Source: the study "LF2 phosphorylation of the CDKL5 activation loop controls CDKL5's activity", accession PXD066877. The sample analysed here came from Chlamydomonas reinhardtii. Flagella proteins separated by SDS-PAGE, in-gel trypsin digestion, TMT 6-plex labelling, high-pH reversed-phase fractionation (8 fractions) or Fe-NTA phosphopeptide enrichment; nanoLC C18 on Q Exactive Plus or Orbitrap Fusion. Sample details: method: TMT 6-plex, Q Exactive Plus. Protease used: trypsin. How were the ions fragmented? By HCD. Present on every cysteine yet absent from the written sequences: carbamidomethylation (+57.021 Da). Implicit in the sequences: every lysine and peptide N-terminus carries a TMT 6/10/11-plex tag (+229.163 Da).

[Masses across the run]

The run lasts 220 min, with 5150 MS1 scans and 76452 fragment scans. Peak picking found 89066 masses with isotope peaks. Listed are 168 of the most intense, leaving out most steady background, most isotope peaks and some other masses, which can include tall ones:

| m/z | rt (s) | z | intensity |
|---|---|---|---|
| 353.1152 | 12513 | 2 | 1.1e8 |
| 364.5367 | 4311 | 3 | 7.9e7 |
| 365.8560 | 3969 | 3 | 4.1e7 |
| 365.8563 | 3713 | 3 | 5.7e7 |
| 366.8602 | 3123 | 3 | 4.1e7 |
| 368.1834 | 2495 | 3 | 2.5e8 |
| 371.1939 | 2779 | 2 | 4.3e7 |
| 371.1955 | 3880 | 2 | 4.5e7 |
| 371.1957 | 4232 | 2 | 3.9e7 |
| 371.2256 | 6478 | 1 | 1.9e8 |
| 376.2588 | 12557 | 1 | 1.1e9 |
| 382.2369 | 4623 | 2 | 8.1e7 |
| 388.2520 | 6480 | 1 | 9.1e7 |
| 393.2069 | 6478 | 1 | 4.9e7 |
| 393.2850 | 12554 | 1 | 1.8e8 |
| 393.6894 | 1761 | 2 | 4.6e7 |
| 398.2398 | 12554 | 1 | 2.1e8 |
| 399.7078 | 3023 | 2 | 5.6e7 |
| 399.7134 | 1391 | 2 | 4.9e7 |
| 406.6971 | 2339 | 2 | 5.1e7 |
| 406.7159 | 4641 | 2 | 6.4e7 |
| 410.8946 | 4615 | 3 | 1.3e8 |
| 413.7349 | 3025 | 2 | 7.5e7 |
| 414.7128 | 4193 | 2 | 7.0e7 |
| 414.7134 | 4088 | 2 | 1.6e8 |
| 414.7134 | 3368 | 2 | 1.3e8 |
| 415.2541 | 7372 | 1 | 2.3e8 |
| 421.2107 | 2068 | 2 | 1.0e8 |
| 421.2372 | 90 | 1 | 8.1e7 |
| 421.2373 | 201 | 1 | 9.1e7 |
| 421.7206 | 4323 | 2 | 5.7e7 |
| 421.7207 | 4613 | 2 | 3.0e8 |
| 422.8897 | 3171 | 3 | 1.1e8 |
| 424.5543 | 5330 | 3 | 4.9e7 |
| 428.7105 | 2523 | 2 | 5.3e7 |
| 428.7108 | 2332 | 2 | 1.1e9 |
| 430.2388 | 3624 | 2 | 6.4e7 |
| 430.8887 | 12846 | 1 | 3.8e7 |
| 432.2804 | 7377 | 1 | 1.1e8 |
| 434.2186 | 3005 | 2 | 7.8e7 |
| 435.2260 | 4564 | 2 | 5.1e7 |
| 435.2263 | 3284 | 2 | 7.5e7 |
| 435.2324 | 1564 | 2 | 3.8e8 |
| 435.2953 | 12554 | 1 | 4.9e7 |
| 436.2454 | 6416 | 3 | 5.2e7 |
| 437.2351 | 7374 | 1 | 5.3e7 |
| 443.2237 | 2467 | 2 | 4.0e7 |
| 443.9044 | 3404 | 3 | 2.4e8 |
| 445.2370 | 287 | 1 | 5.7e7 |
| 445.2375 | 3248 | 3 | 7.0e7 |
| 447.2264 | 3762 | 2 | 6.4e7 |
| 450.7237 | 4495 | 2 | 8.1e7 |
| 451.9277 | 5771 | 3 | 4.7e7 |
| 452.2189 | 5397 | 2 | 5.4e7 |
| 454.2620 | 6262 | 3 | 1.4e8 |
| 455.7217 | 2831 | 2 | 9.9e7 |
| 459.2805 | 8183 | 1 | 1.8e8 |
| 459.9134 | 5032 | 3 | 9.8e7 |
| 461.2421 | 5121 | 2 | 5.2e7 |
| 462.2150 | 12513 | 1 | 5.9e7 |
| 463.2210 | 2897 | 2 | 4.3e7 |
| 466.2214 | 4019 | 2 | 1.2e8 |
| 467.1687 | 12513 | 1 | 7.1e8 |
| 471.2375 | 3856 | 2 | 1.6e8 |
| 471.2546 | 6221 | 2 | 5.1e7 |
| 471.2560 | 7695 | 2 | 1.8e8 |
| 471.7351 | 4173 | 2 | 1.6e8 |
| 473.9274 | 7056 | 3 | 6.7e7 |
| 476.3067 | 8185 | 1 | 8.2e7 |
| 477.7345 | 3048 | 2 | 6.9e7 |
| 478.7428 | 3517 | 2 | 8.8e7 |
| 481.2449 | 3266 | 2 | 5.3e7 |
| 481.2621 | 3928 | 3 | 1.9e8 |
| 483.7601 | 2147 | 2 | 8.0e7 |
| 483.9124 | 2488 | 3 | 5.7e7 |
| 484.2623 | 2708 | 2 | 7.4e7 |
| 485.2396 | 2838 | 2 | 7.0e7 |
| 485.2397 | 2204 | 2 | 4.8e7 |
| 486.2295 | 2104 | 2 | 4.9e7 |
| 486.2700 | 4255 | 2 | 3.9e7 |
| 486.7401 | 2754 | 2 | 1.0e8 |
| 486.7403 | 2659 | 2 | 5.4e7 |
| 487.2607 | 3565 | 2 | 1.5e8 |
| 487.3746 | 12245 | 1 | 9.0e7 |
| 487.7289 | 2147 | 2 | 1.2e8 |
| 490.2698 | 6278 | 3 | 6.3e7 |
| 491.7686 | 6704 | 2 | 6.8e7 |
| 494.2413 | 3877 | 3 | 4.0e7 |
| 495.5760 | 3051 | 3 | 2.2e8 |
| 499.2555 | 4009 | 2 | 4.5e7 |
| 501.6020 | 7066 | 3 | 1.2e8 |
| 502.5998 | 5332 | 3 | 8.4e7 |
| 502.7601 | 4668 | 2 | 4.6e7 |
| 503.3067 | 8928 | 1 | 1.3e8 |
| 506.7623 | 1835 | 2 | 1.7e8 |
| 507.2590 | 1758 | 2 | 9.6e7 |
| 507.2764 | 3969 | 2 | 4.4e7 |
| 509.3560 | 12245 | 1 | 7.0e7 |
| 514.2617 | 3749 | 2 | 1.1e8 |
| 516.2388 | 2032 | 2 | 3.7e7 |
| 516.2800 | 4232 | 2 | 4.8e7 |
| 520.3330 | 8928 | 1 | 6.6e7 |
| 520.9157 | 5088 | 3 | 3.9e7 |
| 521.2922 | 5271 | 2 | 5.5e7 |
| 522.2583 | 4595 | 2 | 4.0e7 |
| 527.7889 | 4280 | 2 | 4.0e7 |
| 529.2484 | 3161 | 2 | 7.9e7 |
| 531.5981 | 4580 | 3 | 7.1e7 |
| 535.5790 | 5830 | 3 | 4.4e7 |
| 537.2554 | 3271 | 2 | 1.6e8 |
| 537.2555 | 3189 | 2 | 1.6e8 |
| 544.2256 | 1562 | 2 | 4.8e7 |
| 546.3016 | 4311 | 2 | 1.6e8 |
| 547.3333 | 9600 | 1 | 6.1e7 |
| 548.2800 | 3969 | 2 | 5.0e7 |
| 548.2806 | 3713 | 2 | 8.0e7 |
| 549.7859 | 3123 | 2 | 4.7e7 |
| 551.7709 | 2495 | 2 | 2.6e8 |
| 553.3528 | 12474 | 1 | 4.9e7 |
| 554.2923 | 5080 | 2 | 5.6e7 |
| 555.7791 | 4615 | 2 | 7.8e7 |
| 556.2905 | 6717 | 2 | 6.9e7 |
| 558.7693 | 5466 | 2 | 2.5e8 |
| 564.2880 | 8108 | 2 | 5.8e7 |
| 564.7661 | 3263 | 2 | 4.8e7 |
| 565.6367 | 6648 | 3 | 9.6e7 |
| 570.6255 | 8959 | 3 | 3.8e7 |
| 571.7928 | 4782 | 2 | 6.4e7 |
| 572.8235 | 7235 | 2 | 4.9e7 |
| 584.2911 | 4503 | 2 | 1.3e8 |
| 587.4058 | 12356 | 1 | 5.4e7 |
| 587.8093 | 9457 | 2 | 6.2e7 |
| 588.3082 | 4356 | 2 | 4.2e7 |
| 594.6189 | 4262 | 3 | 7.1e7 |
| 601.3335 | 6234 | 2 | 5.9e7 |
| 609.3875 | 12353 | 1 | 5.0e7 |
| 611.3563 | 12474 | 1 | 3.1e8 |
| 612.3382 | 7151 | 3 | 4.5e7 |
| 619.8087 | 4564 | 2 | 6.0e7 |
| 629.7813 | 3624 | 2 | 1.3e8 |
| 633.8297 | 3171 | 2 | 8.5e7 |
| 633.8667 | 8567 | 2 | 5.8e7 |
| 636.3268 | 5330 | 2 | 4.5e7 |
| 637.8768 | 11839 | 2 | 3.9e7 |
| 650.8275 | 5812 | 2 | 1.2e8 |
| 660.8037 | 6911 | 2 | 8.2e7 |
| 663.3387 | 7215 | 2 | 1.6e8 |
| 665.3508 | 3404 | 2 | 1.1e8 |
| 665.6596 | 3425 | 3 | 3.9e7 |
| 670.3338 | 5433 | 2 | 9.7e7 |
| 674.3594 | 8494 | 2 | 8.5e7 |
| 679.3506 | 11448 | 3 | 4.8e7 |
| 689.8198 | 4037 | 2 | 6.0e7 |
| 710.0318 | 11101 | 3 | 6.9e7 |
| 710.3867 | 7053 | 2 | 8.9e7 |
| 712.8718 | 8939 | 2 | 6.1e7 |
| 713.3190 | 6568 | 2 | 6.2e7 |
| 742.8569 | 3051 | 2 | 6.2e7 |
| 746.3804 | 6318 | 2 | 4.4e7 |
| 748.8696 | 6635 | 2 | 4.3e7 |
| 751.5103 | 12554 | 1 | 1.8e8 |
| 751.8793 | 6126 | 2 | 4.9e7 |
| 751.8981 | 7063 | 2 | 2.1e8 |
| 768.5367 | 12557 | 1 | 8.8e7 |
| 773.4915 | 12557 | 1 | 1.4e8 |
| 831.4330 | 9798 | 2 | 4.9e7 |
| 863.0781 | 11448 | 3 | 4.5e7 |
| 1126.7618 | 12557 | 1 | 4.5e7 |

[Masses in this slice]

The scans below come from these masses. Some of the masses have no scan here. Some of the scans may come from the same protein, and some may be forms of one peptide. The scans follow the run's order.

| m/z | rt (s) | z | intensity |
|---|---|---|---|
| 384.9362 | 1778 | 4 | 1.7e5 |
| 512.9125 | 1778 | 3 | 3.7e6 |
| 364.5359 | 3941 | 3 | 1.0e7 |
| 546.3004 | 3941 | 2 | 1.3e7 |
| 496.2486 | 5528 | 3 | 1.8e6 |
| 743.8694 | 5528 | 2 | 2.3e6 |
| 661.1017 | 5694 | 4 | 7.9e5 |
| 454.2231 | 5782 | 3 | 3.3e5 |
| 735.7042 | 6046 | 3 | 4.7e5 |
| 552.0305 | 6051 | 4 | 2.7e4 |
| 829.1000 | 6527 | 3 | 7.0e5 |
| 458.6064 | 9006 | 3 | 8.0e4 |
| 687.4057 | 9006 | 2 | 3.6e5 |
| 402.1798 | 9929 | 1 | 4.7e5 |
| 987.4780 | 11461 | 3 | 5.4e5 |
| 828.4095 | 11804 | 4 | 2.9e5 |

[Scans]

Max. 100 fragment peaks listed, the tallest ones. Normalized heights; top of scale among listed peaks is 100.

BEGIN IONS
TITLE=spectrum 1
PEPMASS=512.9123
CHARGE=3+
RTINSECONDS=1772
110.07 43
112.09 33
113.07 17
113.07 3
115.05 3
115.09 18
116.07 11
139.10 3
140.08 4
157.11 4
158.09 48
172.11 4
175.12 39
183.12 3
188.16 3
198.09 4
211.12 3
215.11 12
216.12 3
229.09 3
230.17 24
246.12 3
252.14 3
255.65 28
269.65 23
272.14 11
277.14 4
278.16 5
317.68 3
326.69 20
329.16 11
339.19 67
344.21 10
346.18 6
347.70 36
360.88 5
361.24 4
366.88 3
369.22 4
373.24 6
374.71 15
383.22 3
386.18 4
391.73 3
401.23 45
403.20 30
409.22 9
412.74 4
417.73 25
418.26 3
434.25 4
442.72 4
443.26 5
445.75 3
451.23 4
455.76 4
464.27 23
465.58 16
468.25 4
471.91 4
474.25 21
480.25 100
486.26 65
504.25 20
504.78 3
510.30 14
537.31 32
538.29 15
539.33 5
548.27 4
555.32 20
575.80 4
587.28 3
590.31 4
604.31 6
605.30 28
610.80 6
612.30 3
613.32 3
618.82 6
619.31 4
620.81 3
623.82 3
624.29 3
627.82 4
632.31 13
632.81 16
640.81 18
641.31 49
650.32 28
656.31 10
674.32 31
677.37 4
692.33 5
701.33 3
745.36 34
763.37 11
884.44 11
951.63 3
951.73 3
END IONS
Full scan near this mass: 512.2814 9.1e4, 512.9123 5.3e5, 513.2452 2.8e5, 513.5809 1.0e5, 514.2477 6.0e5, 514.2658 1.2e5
Explained peaks:
mz,ion
175.12,y1 +R
346.18,y4 +GGG
403.20,y5 +G
504.25,y6 +T
605.30,y7 +T
344.21,b2 +GG
401.23,b3 +G
538.29,b4 +H
269.65,b4 2+
347.70,b5 2+ +R
383.22,b6 2+ +A
157.11,y1-H2O
158.09,y1-NH3
215.11,y2-NH3
272.14,y3-NH3
329.16,y4-NH3
386.18,y5-NH3
587.28,y7-H2O
674.32,y8-H3PO4
745.36,y9-H3PO4
451.23,y10-H3PO4 2+
548.27,y12-H3PO4 2+
677.37,b5-NH3
339.19,b5-NH3 2+
374.71,b6-NH3 2+
417.73,b7-H3PO4 2+
468.25,b8-H3PO4 2+
575.80,b11-H3PO4 2+
604.31,b12-H3PO4 2+
373.24,a3
510.30,a4
480.25,p-H3PO4 3+
115.05,int. GG
229.09,int. GGGG
110.07,immonium H
112.09,immonium R-NH3
230.17,tag ion
Hits:
#1 GGGHRAS(ph)TTGGGGR | 99%

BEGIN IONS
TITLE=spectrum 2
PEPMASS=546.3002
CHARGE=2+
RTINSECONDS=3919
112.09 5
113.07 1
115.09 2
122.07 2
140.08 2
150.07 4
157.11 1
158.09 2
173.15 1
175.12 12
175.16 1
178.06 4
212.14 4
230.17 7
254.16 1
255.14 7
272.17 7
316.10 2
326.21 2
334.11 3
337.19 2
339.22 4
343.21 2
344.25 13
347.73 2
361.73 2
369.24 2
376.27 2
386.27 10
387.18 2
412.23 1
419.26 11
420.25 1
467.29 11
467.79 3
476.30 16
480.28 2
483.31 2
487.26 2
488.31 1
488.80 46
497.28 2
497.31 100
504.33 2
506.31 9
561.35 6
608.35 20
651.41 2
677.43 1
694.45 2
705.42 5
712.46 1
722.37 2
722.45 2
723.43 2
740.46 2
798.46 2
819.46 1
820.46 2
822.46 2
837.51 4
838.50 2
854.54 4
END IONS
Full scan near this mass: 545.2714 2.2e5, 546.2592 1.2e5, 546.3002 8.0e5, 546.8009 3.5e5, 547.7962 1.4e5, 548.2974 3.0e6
Explained peaks:
mz,ion
175.12,y1 +R
272.17,y2 +P
343.21,y3 +A
386.27,b1 +R
157.11,y1-H2O
158.09,y1-NH3
254.16,y2-H2O
255.14,y2-NH3
412.23,y4-H3PO4
608.35,y6-H3PO4
651.41,b4-H3PO4
326.21,b4-H3PO4 2+
722.45,b5-H3PO4
361.73,b5-H3PO4 2+
497.31,p-H3PO4 2+
112.09,immonium R-NH3
230.17,tag ion
Hits:
#1 RPVS(ph)APR | 98%

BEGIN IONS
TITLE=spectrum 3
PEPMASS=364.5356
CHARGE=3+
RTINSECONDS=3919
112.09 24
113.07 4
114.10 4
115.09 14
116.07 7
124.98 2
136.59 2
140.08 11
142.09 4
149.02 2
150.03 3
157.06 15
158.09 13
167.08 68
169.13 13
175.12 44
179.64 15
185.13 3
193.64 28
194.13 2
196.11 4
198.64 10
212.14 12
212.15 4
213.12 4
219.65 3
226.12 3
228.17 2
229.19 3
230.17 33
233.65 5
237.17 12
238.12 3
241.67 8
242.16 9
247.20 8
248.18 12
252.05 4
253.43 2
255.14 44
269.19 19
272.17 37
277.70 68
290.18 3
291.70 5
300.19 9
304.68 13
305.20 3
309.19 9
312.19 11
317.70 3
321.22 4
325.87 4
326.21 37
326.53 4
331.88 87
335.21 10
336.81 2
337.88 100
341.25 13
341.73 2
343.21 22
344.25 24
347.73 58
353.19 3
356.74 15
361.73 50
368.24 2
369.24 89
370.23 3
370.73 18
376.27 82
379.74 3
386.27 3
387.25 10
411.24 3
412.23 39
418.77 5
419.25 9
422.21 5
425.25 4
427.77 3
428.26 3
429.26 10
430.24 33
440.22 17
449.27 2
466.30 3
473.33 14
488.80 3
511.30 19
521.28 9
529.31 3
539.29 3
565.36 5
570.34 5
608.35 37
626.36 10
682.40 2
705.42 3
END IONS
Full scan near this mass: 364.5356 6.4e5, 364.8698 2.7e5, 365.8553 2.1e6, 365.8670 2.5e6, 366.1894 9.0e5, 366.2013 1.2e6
The same neutral mass as scan 2, at another charge and at about the same time. The peaks in common include scan 2's b1, y1, y2 and y3.
Explained peaks:
mz,ion
175.12,y1 +R
272.17,y2 +P
136.59,y2 2+
343.21,y3 +A
386.27,b1 +R
193.64,b1 2+
242.16,b2 2+ +P
291.70,b3 2+ +V
158.09,y1-NH3
255.14,y2-NH3
412.23,y4-H3PO4
511.30,y5-H3PO4
608.35,y6-H3PO4
304.68,y6-H3PO4 2+
466.30,b2-NH3
233.65,b2-NH3 2+
565.36,b3-NH3
326.21,b4-H3PO4 2+
361.73,b5-H3PO4 2+
331.88,p-H3PO4 3+
112.09,immonium R-NH3
230.17,tag ion
Hits:
#1 RPVS(ph)APR | 99%

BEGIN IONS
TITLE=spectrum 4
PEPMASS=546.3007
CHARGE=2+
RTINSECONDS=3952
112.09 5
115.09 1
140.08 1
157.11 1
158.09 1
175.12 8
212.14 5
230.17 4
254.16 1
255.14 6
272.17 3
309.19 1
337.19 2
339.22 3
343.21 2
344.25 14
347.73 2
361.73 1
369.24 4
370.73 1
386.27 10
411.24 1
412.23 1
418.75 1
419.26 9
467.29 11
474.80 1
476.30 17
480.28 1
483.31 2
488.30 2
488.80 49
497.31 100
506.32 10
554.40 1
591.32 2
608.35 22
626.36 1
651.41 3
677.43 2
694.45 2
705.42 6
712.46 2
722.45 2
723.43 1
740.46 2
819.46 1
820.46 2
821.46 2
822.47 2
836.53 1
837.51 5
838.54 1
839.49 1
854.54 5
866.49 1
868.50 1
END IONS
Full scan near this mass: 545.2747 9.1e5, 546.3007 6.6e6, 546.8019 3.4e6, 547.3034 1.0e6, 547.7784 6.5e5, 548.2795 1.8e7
Same precursor as scan 2. Shared peaks include that scan's b1, y1, y2 and y3.
Explained peaks:
mz,ion
175.12,y1 +R
272.17,y2 +P
343.21,y3 +A
386.27,b1 +R
157.11,y1-H2O
158.09,y1-NH3
254.16,y2-H2O
255.14,y2-NH3
412.23,y4-H3PO4
608.35,y6-H3PO4
651.41,b4-H3PO4
722.45,b5-H3PO4
361.73,b5-H3PO4 2+
554.40,a3
497.31,p-H3PO4 2+
112.09,immonium R-NH3
230.17,tag ion
Hits:
#1 RPVS(ph)APR | 99%

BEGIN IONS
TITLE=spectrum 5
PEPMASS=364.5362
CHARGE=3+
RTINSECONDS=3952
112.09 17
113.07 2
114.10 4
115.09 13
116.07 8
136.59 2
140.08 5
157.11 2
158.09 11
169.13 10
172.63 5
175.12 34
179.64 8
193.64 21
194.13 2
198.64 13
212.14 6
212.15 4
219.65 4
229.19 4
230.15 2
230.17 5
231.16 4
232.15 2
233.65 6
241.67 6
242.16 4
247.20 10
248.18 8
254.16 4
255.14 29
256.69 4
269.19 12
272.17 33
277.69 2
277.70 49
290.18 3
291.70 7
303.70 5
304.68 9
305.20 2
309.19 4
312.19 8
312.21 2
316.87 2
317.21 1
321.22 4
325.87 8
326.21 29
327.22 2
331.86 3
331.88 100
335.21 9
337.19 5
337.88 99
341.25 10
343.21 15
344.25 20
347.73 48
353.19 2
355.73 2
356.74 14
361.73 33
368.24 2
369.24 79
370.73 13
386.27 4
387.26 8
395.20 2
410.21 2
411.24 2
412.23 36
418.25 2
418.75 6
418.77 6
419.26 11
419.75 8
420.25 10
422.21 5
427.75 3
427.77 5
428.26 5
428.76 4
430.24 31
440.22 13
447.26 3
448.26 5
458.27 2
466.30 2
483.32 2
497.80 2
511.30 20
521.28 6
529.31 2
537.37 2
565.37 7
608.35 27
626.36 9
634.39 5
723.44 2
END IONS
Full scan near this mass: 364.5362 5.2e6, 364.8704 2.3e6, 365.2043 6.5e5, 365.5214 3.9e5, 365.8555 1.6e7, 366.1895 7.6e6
The same neutral mass as scan 4, at another charge and at about the same time. Recurring here: scan 4's b1, y1, y2 and y3.
Explained peaks:
mz,ion
175.12,y1 +R
272.17,y2 +P
136.59,y2 2+
343.21,y3 +A
386.27,b1 +R
193.64,b1 2+
483.32,b2 +P
242.16,b2 2+
291.70,b3 2+ +V
157.11,y1-H2O
158.09,y1-NH3
254.16,y2-H2O
255.14,y2-NH3
412.23,y4-H3PO4
511.30,y5-H3PO4
608.35,y6-H3PO4
304.68,y6-H3PO4 2+
466.30,b2-NH3
233.65,b2-NH3 2+
565.37,b3-NH3
326.21,b4-H3PO4 2+
361.73,b5-H3PO4 2+
331.88,p-H3PO4 3+
112.09,immonium R-NH3
230.17,tag ion
Hits:
#1 RPVS(ph)APR | 99%

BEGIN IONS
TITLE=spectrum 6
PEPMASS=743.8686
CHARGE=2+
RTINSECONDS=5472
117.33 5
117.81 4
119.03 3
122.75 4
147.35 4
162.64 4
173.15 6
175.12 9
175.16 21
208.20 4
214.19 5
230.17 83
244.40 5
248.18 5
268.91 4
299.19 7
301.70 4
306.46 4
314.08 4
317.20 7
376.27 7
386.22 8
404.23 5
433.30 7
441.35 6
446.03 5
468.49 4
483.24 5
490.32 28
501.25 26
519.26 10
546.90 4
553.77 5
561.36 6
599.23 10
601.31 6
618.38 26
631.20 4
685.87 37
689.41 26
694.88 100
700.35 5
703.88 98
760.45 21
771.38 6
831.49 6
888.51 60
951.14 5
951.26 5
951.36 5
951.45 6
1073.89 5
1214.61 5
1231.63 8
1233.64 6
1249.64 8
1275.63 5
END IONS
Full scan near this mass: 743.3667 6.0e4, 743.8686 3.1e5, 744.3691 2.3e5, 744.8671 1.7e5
Explained peaks:
mz,ion
376.27,y1 +K
433.30,y2 +G
490.32,y3 +G
561.36,y4 +A
618.38,y5 +G
689.41,y6 +A
760.45,y7 +A
831.49,y8 +A
888.51,y9 +G
317.20,b1 +S
599.23,b3 +S(ph)D
386.22,b2-H3PO4
501.25,b3-H3PO4
700.35,b6-H3PO4
771.38,b7-H3PO4
694.88,p-H3PO4 2+
230.17,tag ion
Hits:
#1 SS(ph)DGAAAGAGGK | 70%
#2 S(ph)SDGAAAGAGGK | 30%
The doubt is over which residue is modified.

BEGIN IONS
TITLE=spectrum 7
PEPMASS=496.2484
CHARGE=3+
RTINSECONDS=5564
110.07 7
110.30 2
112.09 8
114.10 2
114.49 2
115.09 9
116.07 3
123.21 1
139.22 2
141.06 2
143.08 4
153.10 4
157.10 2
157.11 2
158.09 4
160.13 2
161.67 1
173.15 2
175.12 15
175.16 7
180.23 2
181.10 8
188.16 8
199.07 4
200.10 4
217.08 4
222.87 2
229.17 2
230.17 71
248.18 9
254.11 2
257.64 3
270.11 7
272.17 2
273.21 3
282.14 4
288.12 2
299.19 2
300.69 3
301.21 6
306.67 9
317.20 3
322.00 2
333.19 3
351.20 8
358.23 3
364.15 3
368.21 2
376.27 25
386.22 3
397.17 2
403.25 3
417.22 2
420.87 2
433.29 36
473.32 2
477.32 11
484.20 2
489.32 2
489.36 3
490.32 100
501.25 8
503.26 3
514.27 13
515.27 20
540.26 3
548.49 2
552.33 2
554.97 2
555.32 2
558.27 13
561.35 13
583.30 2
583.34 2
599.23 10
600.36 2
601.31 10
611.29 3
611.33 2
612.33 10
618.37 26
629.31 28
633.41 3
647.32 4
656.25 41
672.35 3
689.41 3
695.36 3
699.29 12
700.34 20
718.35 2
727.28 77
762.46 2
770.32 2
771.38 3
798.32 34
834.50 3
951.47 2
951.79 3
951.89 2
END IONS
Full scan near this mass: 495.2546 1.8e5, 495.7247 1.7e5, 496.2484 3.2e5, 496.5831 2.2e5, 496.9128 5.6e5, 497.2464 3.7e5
Explained peaks:
mz,ion
376.27,y1 +K
433.29,y2 +G
490.32,y3 +G
561.35,y4 +A
618.37,y5 +G
689.41,y6 +A
317.20,b1 +S
484.20,b2 +S(ph)
599.23,b3 +D
656.25,b4 +G
727.28,b5 +A
798.32,b6 +A
386.22,b2-H3PO4
501.25,b3-H3PO4
558.27,b4-H3PO4
629.31,b5-H3PO4
700.34,b6-H3PO4
771.38,b7-H3PO4
699.29,a5
770.32,a6
115.09,int. AA-CO
143.08,int. AA
200.10,int. GAA
230.17,tag ion
Hits:
#1 SS(ph)DGAAAGAGGK | 80%
#2 S(ph)SDGAAAGAGGK | 15%
The doubt is over which residue is modified.

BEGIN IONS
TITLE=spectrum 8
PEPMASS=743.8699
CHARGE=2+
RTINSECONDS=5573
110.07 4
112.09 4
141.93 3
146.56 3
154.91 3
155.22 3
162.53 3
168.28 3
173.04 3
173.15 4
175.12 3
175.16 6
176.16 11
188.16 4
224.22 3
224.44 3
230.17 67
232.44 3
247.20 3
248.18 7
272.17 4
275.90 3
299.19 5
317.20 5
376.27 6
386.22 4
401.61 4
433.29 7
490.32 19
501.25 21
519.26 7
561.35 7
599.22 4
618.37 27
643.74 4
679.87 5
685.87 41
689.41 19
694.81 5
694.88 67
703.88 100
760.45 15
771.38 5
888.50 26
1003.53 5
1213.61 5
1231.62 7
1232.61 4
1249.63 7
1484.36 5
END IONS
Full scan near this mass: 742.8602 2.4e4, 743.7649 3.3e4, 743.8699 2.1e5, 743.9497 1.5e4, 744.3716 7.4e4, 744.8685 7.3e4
Explained peaks:
mz,ion
376.27,y1 +K
433.29,y2 +G
490.32,y3 +G
561.35,y4 +A
618.37,y5 +G
689.41,y6 +A
760.45,y7 +A
888.50,y9 +GA
1003.53,y10 +D
317.20,b1 +S
599.22,b3 +S(ph)D
386.22,b2-H3PO4
501.25,b3-H3PO4
771.38,b7-H3PO4
694.88,p-H3PO4 2+
230.17,tag ion
Hits:
#1 SS(ph)DGAAAGAGGK | 75%
#2 S(ph)SDGAAAGAGGK | 20%
The doubt is over which residue is modified.

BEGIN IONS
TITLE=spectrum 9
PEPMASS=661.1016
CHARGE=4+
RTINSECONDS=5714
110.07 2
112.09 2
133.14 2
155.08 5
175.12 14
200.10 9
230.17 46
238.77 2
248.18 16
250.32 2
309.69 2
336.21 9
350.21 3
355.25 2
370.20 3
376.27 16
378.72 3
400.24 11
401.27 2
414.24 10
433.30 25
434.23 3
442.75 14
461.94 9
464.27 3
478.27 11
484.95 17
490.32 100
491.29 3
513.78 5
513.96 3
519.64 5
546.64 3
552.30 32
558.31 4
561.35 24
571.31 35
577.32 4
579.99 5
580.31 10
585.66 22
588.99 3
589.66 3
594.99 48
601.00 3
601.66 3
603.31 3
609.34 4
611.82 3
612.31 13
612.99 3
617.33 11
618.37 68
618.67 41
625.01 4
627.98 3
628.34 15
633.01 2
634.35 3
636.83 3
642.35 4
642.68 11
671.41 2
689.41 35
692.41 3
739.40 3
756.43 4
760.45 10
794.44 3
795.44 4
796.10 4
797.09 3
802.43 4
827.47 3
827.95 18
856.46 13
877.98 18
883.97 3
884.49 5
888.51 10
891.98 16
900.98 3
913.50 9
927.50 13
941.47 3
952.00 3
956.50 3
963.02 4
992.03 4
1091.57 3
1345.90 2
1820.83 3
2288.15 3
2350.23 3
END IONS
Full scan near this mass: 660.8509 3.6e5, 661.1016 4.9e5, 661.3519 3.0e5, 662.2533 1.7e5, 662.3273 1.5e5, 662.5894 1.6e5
Explained peaks:
mz,ion
376.27,y1 +K
433.30,y2 +G
490.32,y3 +G
561.35,y4 +A
618.37,y5 +G
309.69,y5 2+
689.41,y6 +A
760.45,y7 +A
888.51,y9 +GA
350.21,b6 2+
756.43,b7 +G
378.72,b7 2+
827.47,b8 +A
414.24,b8 2+
884.49,b9 +G
442.75,b9 2+
478.27,b10 2+ +A
513.78,b11 2+ +A
692.41,b12 2+ +K
461.94,b12 3+
794.44,y14-H3PO4 2+
739.40,b7-NH3
370.20,b7-NH3 2+
434.23,b9-NH3 2+
827.95,b15-H3PO4 2+
856.46,b16-H3PO4 2+
891.98,b17-H3PO4 2+
927.50,b18-H3PO4 2+
963.02,b19-H3PO4 2+
200.10,int. AGA
112.09,immonium R-NH3
230.17,tag ion
Hits:
#1 RAGGGAGAGAAKSS(ph)DGAAAGAGGK as its M+1 isotope | 55%
#2 RAGGGAGAGAAKS(ph)SDGAAAGAGGK as its M+1 isotope | 40%
The doubt is over which residue is modified.

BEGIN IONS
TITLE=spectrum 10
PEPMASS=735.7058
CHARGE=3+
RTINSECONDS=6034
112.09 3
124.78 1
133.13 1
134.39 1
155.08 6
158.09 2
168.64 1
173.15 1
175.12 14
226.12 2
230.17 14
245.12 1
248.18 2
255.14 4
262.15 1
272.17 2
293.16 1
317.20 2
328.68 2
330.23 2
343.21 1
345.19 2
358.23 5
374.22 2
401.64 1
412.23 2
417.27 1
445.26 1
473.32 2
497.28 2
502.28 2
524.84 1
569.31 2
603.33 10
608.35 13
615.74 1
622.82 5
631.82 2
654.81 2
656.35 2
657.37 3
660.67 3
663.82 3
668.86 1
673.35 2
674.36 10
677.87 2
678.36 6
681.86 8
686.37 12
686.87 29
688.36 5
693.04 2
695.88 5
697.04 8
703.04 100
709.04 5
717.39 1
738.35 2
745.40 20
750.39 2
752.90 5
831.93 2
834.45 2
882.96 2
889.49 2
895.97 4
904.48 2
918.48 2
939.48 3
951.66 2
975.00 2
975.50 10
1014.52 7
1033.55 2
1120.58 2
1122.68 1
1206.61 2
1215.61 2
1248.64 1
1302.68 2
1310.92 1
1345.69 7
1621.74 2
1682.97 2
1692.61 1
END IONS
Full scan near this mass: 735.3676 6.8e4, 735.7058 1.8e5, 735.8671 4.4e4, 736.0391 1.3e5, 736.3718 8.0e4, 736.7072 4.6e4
Relative to scan 4, this peptide measures about 1113.51 Da heavier. The peaks in common include that scan's y1, y2 and y3.
Explained peaks:
mz,ion
175.12,y1 +R
272.17,y2 +P
343.21,y3 +A
317.20,b1 +S
374.22,b2 +G
445.26,b3 +A
502.28,b4 +G
603.33,b5 +T
674.36,b6 +A
745.40,b7 +A
750.39,b16 2+
158.09,y1-NH3
255.14,y2-NH3
412.23,y4-H3PO4
608.35,y6-H3PO4
497.28,y10-H3PO4 2+
569.31,y12-H3PO4 2+
681.86,y15-H3PO4 2+
752.90,y17-H3PO4 2+
831.93,y19-H3PO4 2+
895.97,y21-H3PO4 2+
656.35,b6-H2O
882.96,b19-H3PO4 2+
918.48,b20-H3PO4 2+
417.27,a3
703.04,p-H3PO4 3+
155.08,int. PG
226.12,int. APG
112.09,immonium R-NH3
230.17,tag ion
Hits:
#1 SGAGTAAPGASGSAARPVS(ph)APR | 99%

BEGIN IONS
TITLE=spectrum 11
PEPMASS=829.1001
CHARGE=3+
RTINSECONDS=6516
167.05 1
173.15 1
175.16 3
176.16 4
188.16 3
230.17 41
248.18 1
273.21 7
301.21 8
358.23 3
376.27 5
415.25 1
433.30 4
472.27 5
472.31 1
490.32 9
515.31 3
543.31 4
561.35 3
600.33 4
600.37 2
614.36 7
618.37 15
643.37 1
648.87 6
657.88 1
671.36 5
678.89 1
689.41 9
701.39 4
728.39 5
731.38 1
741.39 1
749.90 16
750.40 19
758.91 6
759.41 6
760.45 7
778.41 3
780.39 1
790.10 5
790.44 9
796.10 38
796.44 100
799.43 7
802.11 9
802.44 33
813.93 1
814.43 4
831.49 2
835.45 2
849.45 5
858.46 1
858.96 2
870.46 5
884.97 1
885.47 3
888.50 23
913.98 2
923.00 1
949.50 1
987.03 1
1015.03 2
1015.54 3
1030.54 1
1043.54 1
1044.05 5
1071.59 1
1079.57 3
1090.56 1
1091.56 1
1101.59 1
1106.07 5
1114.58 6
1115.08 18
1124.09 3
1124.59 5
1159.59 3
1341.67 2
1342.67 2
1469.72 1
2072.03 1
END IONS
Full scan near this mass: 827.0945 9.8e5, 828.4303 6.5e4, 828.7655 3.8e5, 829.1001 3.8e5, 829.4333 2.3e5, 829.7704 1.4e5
Explained peaks:
mz,ion
376.27,y1 +K
433.30,y2 +G
490.32,y3 +G
561.35,y4 +A
618.37,y5 +G
689.41,y6 +A
760.45,y7 +A
831.49,y8 +A
888.50,y9 +G
1090.56,y11 +SD
301.21,b1 +A
358.23,b2 +G
415.25,b3 +G
472.27,b4 +G
543.31,b5 +A
600.33,b6 +G
671.36,b7 +A
728.39,b8 +G
799.43,b9 +A
870.46,b10 +A
614.36,b11 2+ +K
472.31,y3-H2O
1159.59,y12-H3PO4
858.46,y16-H3PO4 2+
1043.54,y22-H3PO4 2+
648.87,b12-H3PO4 2+
749.90,b14-H3PO4 2+
778.41,b15-H3PO4 2+
813.93,b16-H3PO4 2+
849.45,b17-H3PO4 2+
884.97,b18-H3PO4 2+
273.21,a1
515.31,a5
643.37,a7
796.10,p-H3PO4 3+
230.17,tag ion
750.40,b14-H3PO4 2+ 13C
796.44,p-H3PO4 3+ 13C
814.43,b16-H3PO4 2+ 13C
858.96,y16-H3PO4 2+ 13C
885.47,b18-H3PO4 2+ 13C
1044.05,y22-H3PO4 2+ 13C
1091.56,y11 13C
Hits:
#1 AGGGAGAGAAKS(ph)SDGAAAGAGGK as its M+1 isotope | 95%
#2 AGGGAGAGAAKSS(ph)DGAAAGAGGK as its M+1 isotope | 5%
The doubt is over which residue is modified.

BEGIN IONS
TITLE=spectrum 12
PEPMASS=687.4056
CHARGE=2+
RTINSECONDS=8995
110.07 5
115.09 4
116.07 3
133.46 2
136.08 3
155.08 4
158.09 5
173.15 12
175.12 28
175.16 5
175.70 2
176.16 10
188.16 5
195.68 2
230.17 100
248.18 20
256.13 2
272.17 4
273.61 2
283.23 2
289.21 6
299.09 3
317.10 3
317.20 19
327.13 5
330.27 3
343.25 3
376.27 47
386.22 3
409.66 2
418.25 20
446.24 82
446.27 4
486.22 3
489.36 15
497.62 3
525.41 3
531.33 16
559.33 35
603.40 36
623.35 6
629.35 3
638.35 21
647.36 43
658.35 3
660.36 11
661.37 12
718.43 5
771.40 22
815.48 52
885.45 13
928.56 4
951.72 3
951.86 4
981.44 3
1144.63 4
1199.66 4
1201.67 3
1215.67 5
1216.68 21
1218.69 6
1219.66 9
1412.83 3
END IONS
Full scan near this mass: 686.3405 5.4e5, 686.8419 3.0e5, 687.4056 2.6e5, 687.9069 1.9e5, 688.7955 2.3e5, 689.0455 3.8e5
Explained peaks:
mz,ion
376.27,y1 +K
489.36,y2 +L
603.40,y3 +N
718.43,y4 +D
815.48,y5 +P
928.56,y6 +L
317.20,b1 +S
446.24,b2 +E
559.33,b3 +L
771.40,b5 +PD
885.45,b6 +N
289.21,a1
418.25,a2
531.33,a3
327.13,int. PDN
230.17,tag ion
Hits:
#1 SELPDNLK | 99%

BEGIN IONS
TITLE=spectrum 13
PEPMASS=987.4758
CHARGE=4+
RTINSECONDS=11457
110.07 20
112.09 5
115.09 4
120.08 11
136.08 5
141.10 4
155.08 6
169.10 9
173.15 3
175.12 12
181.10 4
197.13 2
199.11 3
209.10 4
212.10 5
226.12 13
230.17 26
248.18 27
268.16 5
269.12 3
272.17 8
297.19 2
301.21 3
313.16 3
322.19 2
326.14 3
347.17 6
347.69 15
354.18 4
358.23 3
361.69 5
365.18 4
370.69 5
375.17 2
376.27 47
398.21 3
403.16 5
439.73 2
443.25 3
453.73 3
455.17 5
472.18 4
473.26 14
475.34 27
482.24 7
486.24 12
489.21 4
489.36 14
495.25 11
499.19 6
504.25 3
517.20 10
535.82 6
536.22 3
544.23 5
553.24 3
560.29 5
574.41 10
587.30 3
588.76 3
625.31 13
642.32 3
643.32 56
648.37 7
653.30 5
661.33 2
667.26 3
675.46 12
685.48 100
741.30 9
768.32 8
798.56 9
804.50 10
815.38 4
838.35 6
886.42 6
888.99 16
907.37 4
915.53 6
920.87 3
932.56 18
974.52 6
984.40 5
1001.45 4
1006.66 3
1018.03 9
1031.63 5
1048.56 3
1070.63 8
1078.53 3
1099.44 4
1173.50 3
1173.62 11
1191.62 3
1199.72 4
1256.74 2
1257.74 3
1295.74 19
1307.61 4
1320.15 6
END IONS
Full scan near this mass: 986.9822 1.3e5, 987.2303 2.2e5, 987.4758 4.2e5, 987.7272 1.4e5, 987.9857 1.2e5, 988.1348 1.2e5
Explained peaks:
mz,ion
376.27,y1 +K
489.36,y2 +I
685.48,y4 +PV
798.56,y5 +I
1006.66,y7 +AH
358.23,b2 +GA
473.26,b3 +D
560.29,b4 +S
741.30,b5 +T(ph)
838.35,b6 +P
1307.61,b11
643.32,b5-H3PO4
212.10,int. PGG
268.16,int. LPG
269.12,int. PGGG
322.19,int. AHI
326.14,int. PGGGG
110.07,immonium H
230.17,tag ion
Hits:
#1 GADST(ph)PPSTALPGGGGGGGGVDSTSGSSADGDAHIPVIK as its M+2 isotope | 85%

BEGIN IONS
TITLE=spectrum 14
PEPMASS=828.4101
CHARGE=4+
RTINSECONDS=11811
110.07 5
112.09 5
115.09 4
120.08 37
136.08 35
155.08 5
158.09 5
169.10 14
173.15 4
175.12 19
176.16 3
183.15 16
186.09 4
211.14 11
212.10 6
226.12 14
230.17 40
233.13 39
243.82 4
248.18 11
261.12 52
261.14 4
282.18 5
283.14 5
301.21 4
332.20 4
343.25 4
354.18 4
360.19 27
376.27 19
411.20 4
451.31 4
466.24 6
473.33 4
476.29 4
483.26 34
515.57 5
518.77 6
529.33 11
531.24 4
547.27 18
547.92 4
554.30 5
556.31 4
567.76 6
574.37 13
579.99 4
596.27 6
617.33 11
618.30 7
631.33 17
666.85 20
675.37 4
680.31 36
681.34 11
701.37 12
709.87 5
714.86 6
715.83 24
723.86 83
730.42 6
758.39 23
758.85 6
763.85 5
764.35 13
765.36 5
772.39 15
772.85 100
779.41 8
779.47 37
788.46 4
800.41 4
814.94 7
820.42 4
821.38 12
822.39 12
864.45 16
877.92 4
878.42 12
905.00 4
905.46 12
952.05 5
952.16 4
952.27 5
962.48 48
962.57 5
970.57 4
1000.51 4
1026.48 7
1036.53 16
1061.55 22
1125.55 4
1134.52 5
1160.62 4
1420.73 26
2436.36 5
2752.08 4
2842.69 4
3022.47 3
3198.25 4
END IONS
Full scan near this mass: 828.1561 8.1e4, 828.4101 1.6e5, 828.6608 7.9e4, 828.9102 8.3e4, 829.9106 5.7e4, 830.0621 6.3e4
Explained peaks:
mz,ion
175.12,y1 +R
547.27,y4 +PQM(ox)
618.30,y5 +A
765.36,y6 +F
822.39,y7 +G
1026.48,y9 +GF
1125.55,y10 +V
1134.52,b7
567.76,b7 2+
596.27,b8 2+ +G
680.31,b10 2+ +PA
715.83,b11 2+ +A
772.85,b12 2+ +N
515.57,b12 3+
821.38,b13 2+ +P
547.92,b13 3+
877.92,b14 2+ +L
158.09,y1-NH3
483.26,y4-CH4SO
554.30,y5-CH4SO
701.37,y6-CH4SO
758.39,y7-CH4SO
905.46,y8-CH4SO
962.48,y9-CH4SO
1061.55,y10-CH4SO
1160.62,y11-CH4SO
1420.73,y13-CH4SO
1036.53,b7-H3PO4
518.77,b7-H3PO4 2+
631.33,b10-H3PO4 2+
666.85,b11-H3PO4 2+
723.86,b12-H3PO4 2+
763.85,b12-H2O 2+
764.35,b12-NH3 2+
772.39,b13-H3PO4 2+
864.45,b15-H3PO4 2+
155.08,int. GP
169.10,int. PA
183.15,int. PL-CO
186.09,int. AN
211.14,int. PL
212.10,int. NP
226.12,int. PQ
233.13,int. PY-CO
261.12,int. PY
282.18,int. PLA
354.18,int. PAAN
360.19,int. PYV
110.07,immonium H
112.09,immonium R-NH3
120.08,immonium F
136.08,immonium Y
230.17,tag ion
878.42,b14 2+ 13C
Hits:
#1 THRVS(ph)EDGPAANPLAPYVVGFGFAPQM(ox)R as its M+1 isotope | 85%
#2 T(ph)HRVSEDGPAANPLAPYVVGFGFAPQM(ox)R as its M+1 isotope | 15%
The doubt is over which residue is modified.

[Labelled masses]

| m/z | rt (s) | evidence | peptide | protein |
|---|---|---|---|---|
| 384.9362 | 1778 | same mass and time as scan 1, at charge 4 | GGGHRAS(ph)TTGGGGR | AAA+ ATPase domain-containing protein (A0A2K3E2Q0) |
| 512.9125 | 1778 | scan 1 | GGGHRAS(ph)TTGGGGR | AAA+ ATPase domain-containing protein (A0A2K3E2Q0) |
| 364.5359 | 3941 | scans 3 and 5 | RPVS(ph)APR | AAA+ ATPase domain-containing protein (A0A2K3E2Q0) |
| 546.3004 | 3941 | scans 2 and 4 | RPVS(ph)APR | AAA+ ATPase domain-containing protein (A0A2K3E2Q0) |
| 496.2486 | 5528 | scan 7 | SS(ph)DGAAAGAGGK (site uncertain) | Uncharacterized protein (A8J3B6) |
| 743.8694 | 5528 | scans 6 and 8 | SS(ph)DGAAAGAGGK (site uncertain) | Uncharacterized protein (A8J3B6) |
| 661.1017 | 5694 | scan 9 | RAGGGAGAGAAKSS(ph)DGAAAGAGGK as its M+1 isotope (site uncertain) | Uncharacterized protein (A8J3B6) |
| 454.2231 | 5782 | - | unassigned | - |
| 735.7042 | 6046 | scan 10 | SGAGTAAPGASGSAARPVS(ph)APR | AAA+ ATPase domain-containing protein (A0A2K3E2Q0) |
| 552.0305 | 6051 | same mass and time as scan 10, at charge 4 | SGAGTAAPGASGSAARPVS(ph)APR | AAA+ ATPase domain-containing protein (A0A2K3E2Q0) |
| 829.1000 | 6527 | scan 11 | AGGGAGAGAAKS(ph)SDGAAAGAGGK as its M+1 isotope (site uncertain) | Uncharacterized protein (A8J3B6) |
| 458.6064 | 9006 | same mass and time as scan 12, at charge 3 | SELPDNLK | AAA+ ATPase domain-containing protein (A0A2K3E2Q0) |
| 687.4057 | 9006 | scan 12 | SELPDNLK | AAA+ ATPase domain-containing protein (A0A2K3E2Q0) |
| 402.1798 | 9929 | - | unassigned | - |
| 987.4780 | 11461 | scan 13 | GADST(ph)PPSTALPGGGGGGGGVDSTSGSSADGDAHIPVIK as its M+2 isotope | Uncharacterized protein (A8J3B6) |
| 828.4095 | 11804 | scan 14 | THRVS(ph)EDGPAANPLAPYVVGFGFAPQM(ox)R as its M+1 isotope (site uncertain) | AAA+ ATPase domain-containing protein (A0A2K3E2Q0) |

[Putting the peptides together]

- Scans 1, 2, 3, 4, 5, 10, 12 and 14: 5 peptides of AAA+ ATPase domain-containing protein (CHLRE_02g107350v5, A0A2K3E2Q0). These scans cover residues 349-370, 941-968, 2029-2036 and 4381-4394 of its 4906 residues.
- Scans 6, 7, 8, 9, 11 and 13: 4 peptides of Uncharacterized protein (CHLRE_16g674515v5, A8J3B6). These scans cover residues 562-624 of its 1024 residues.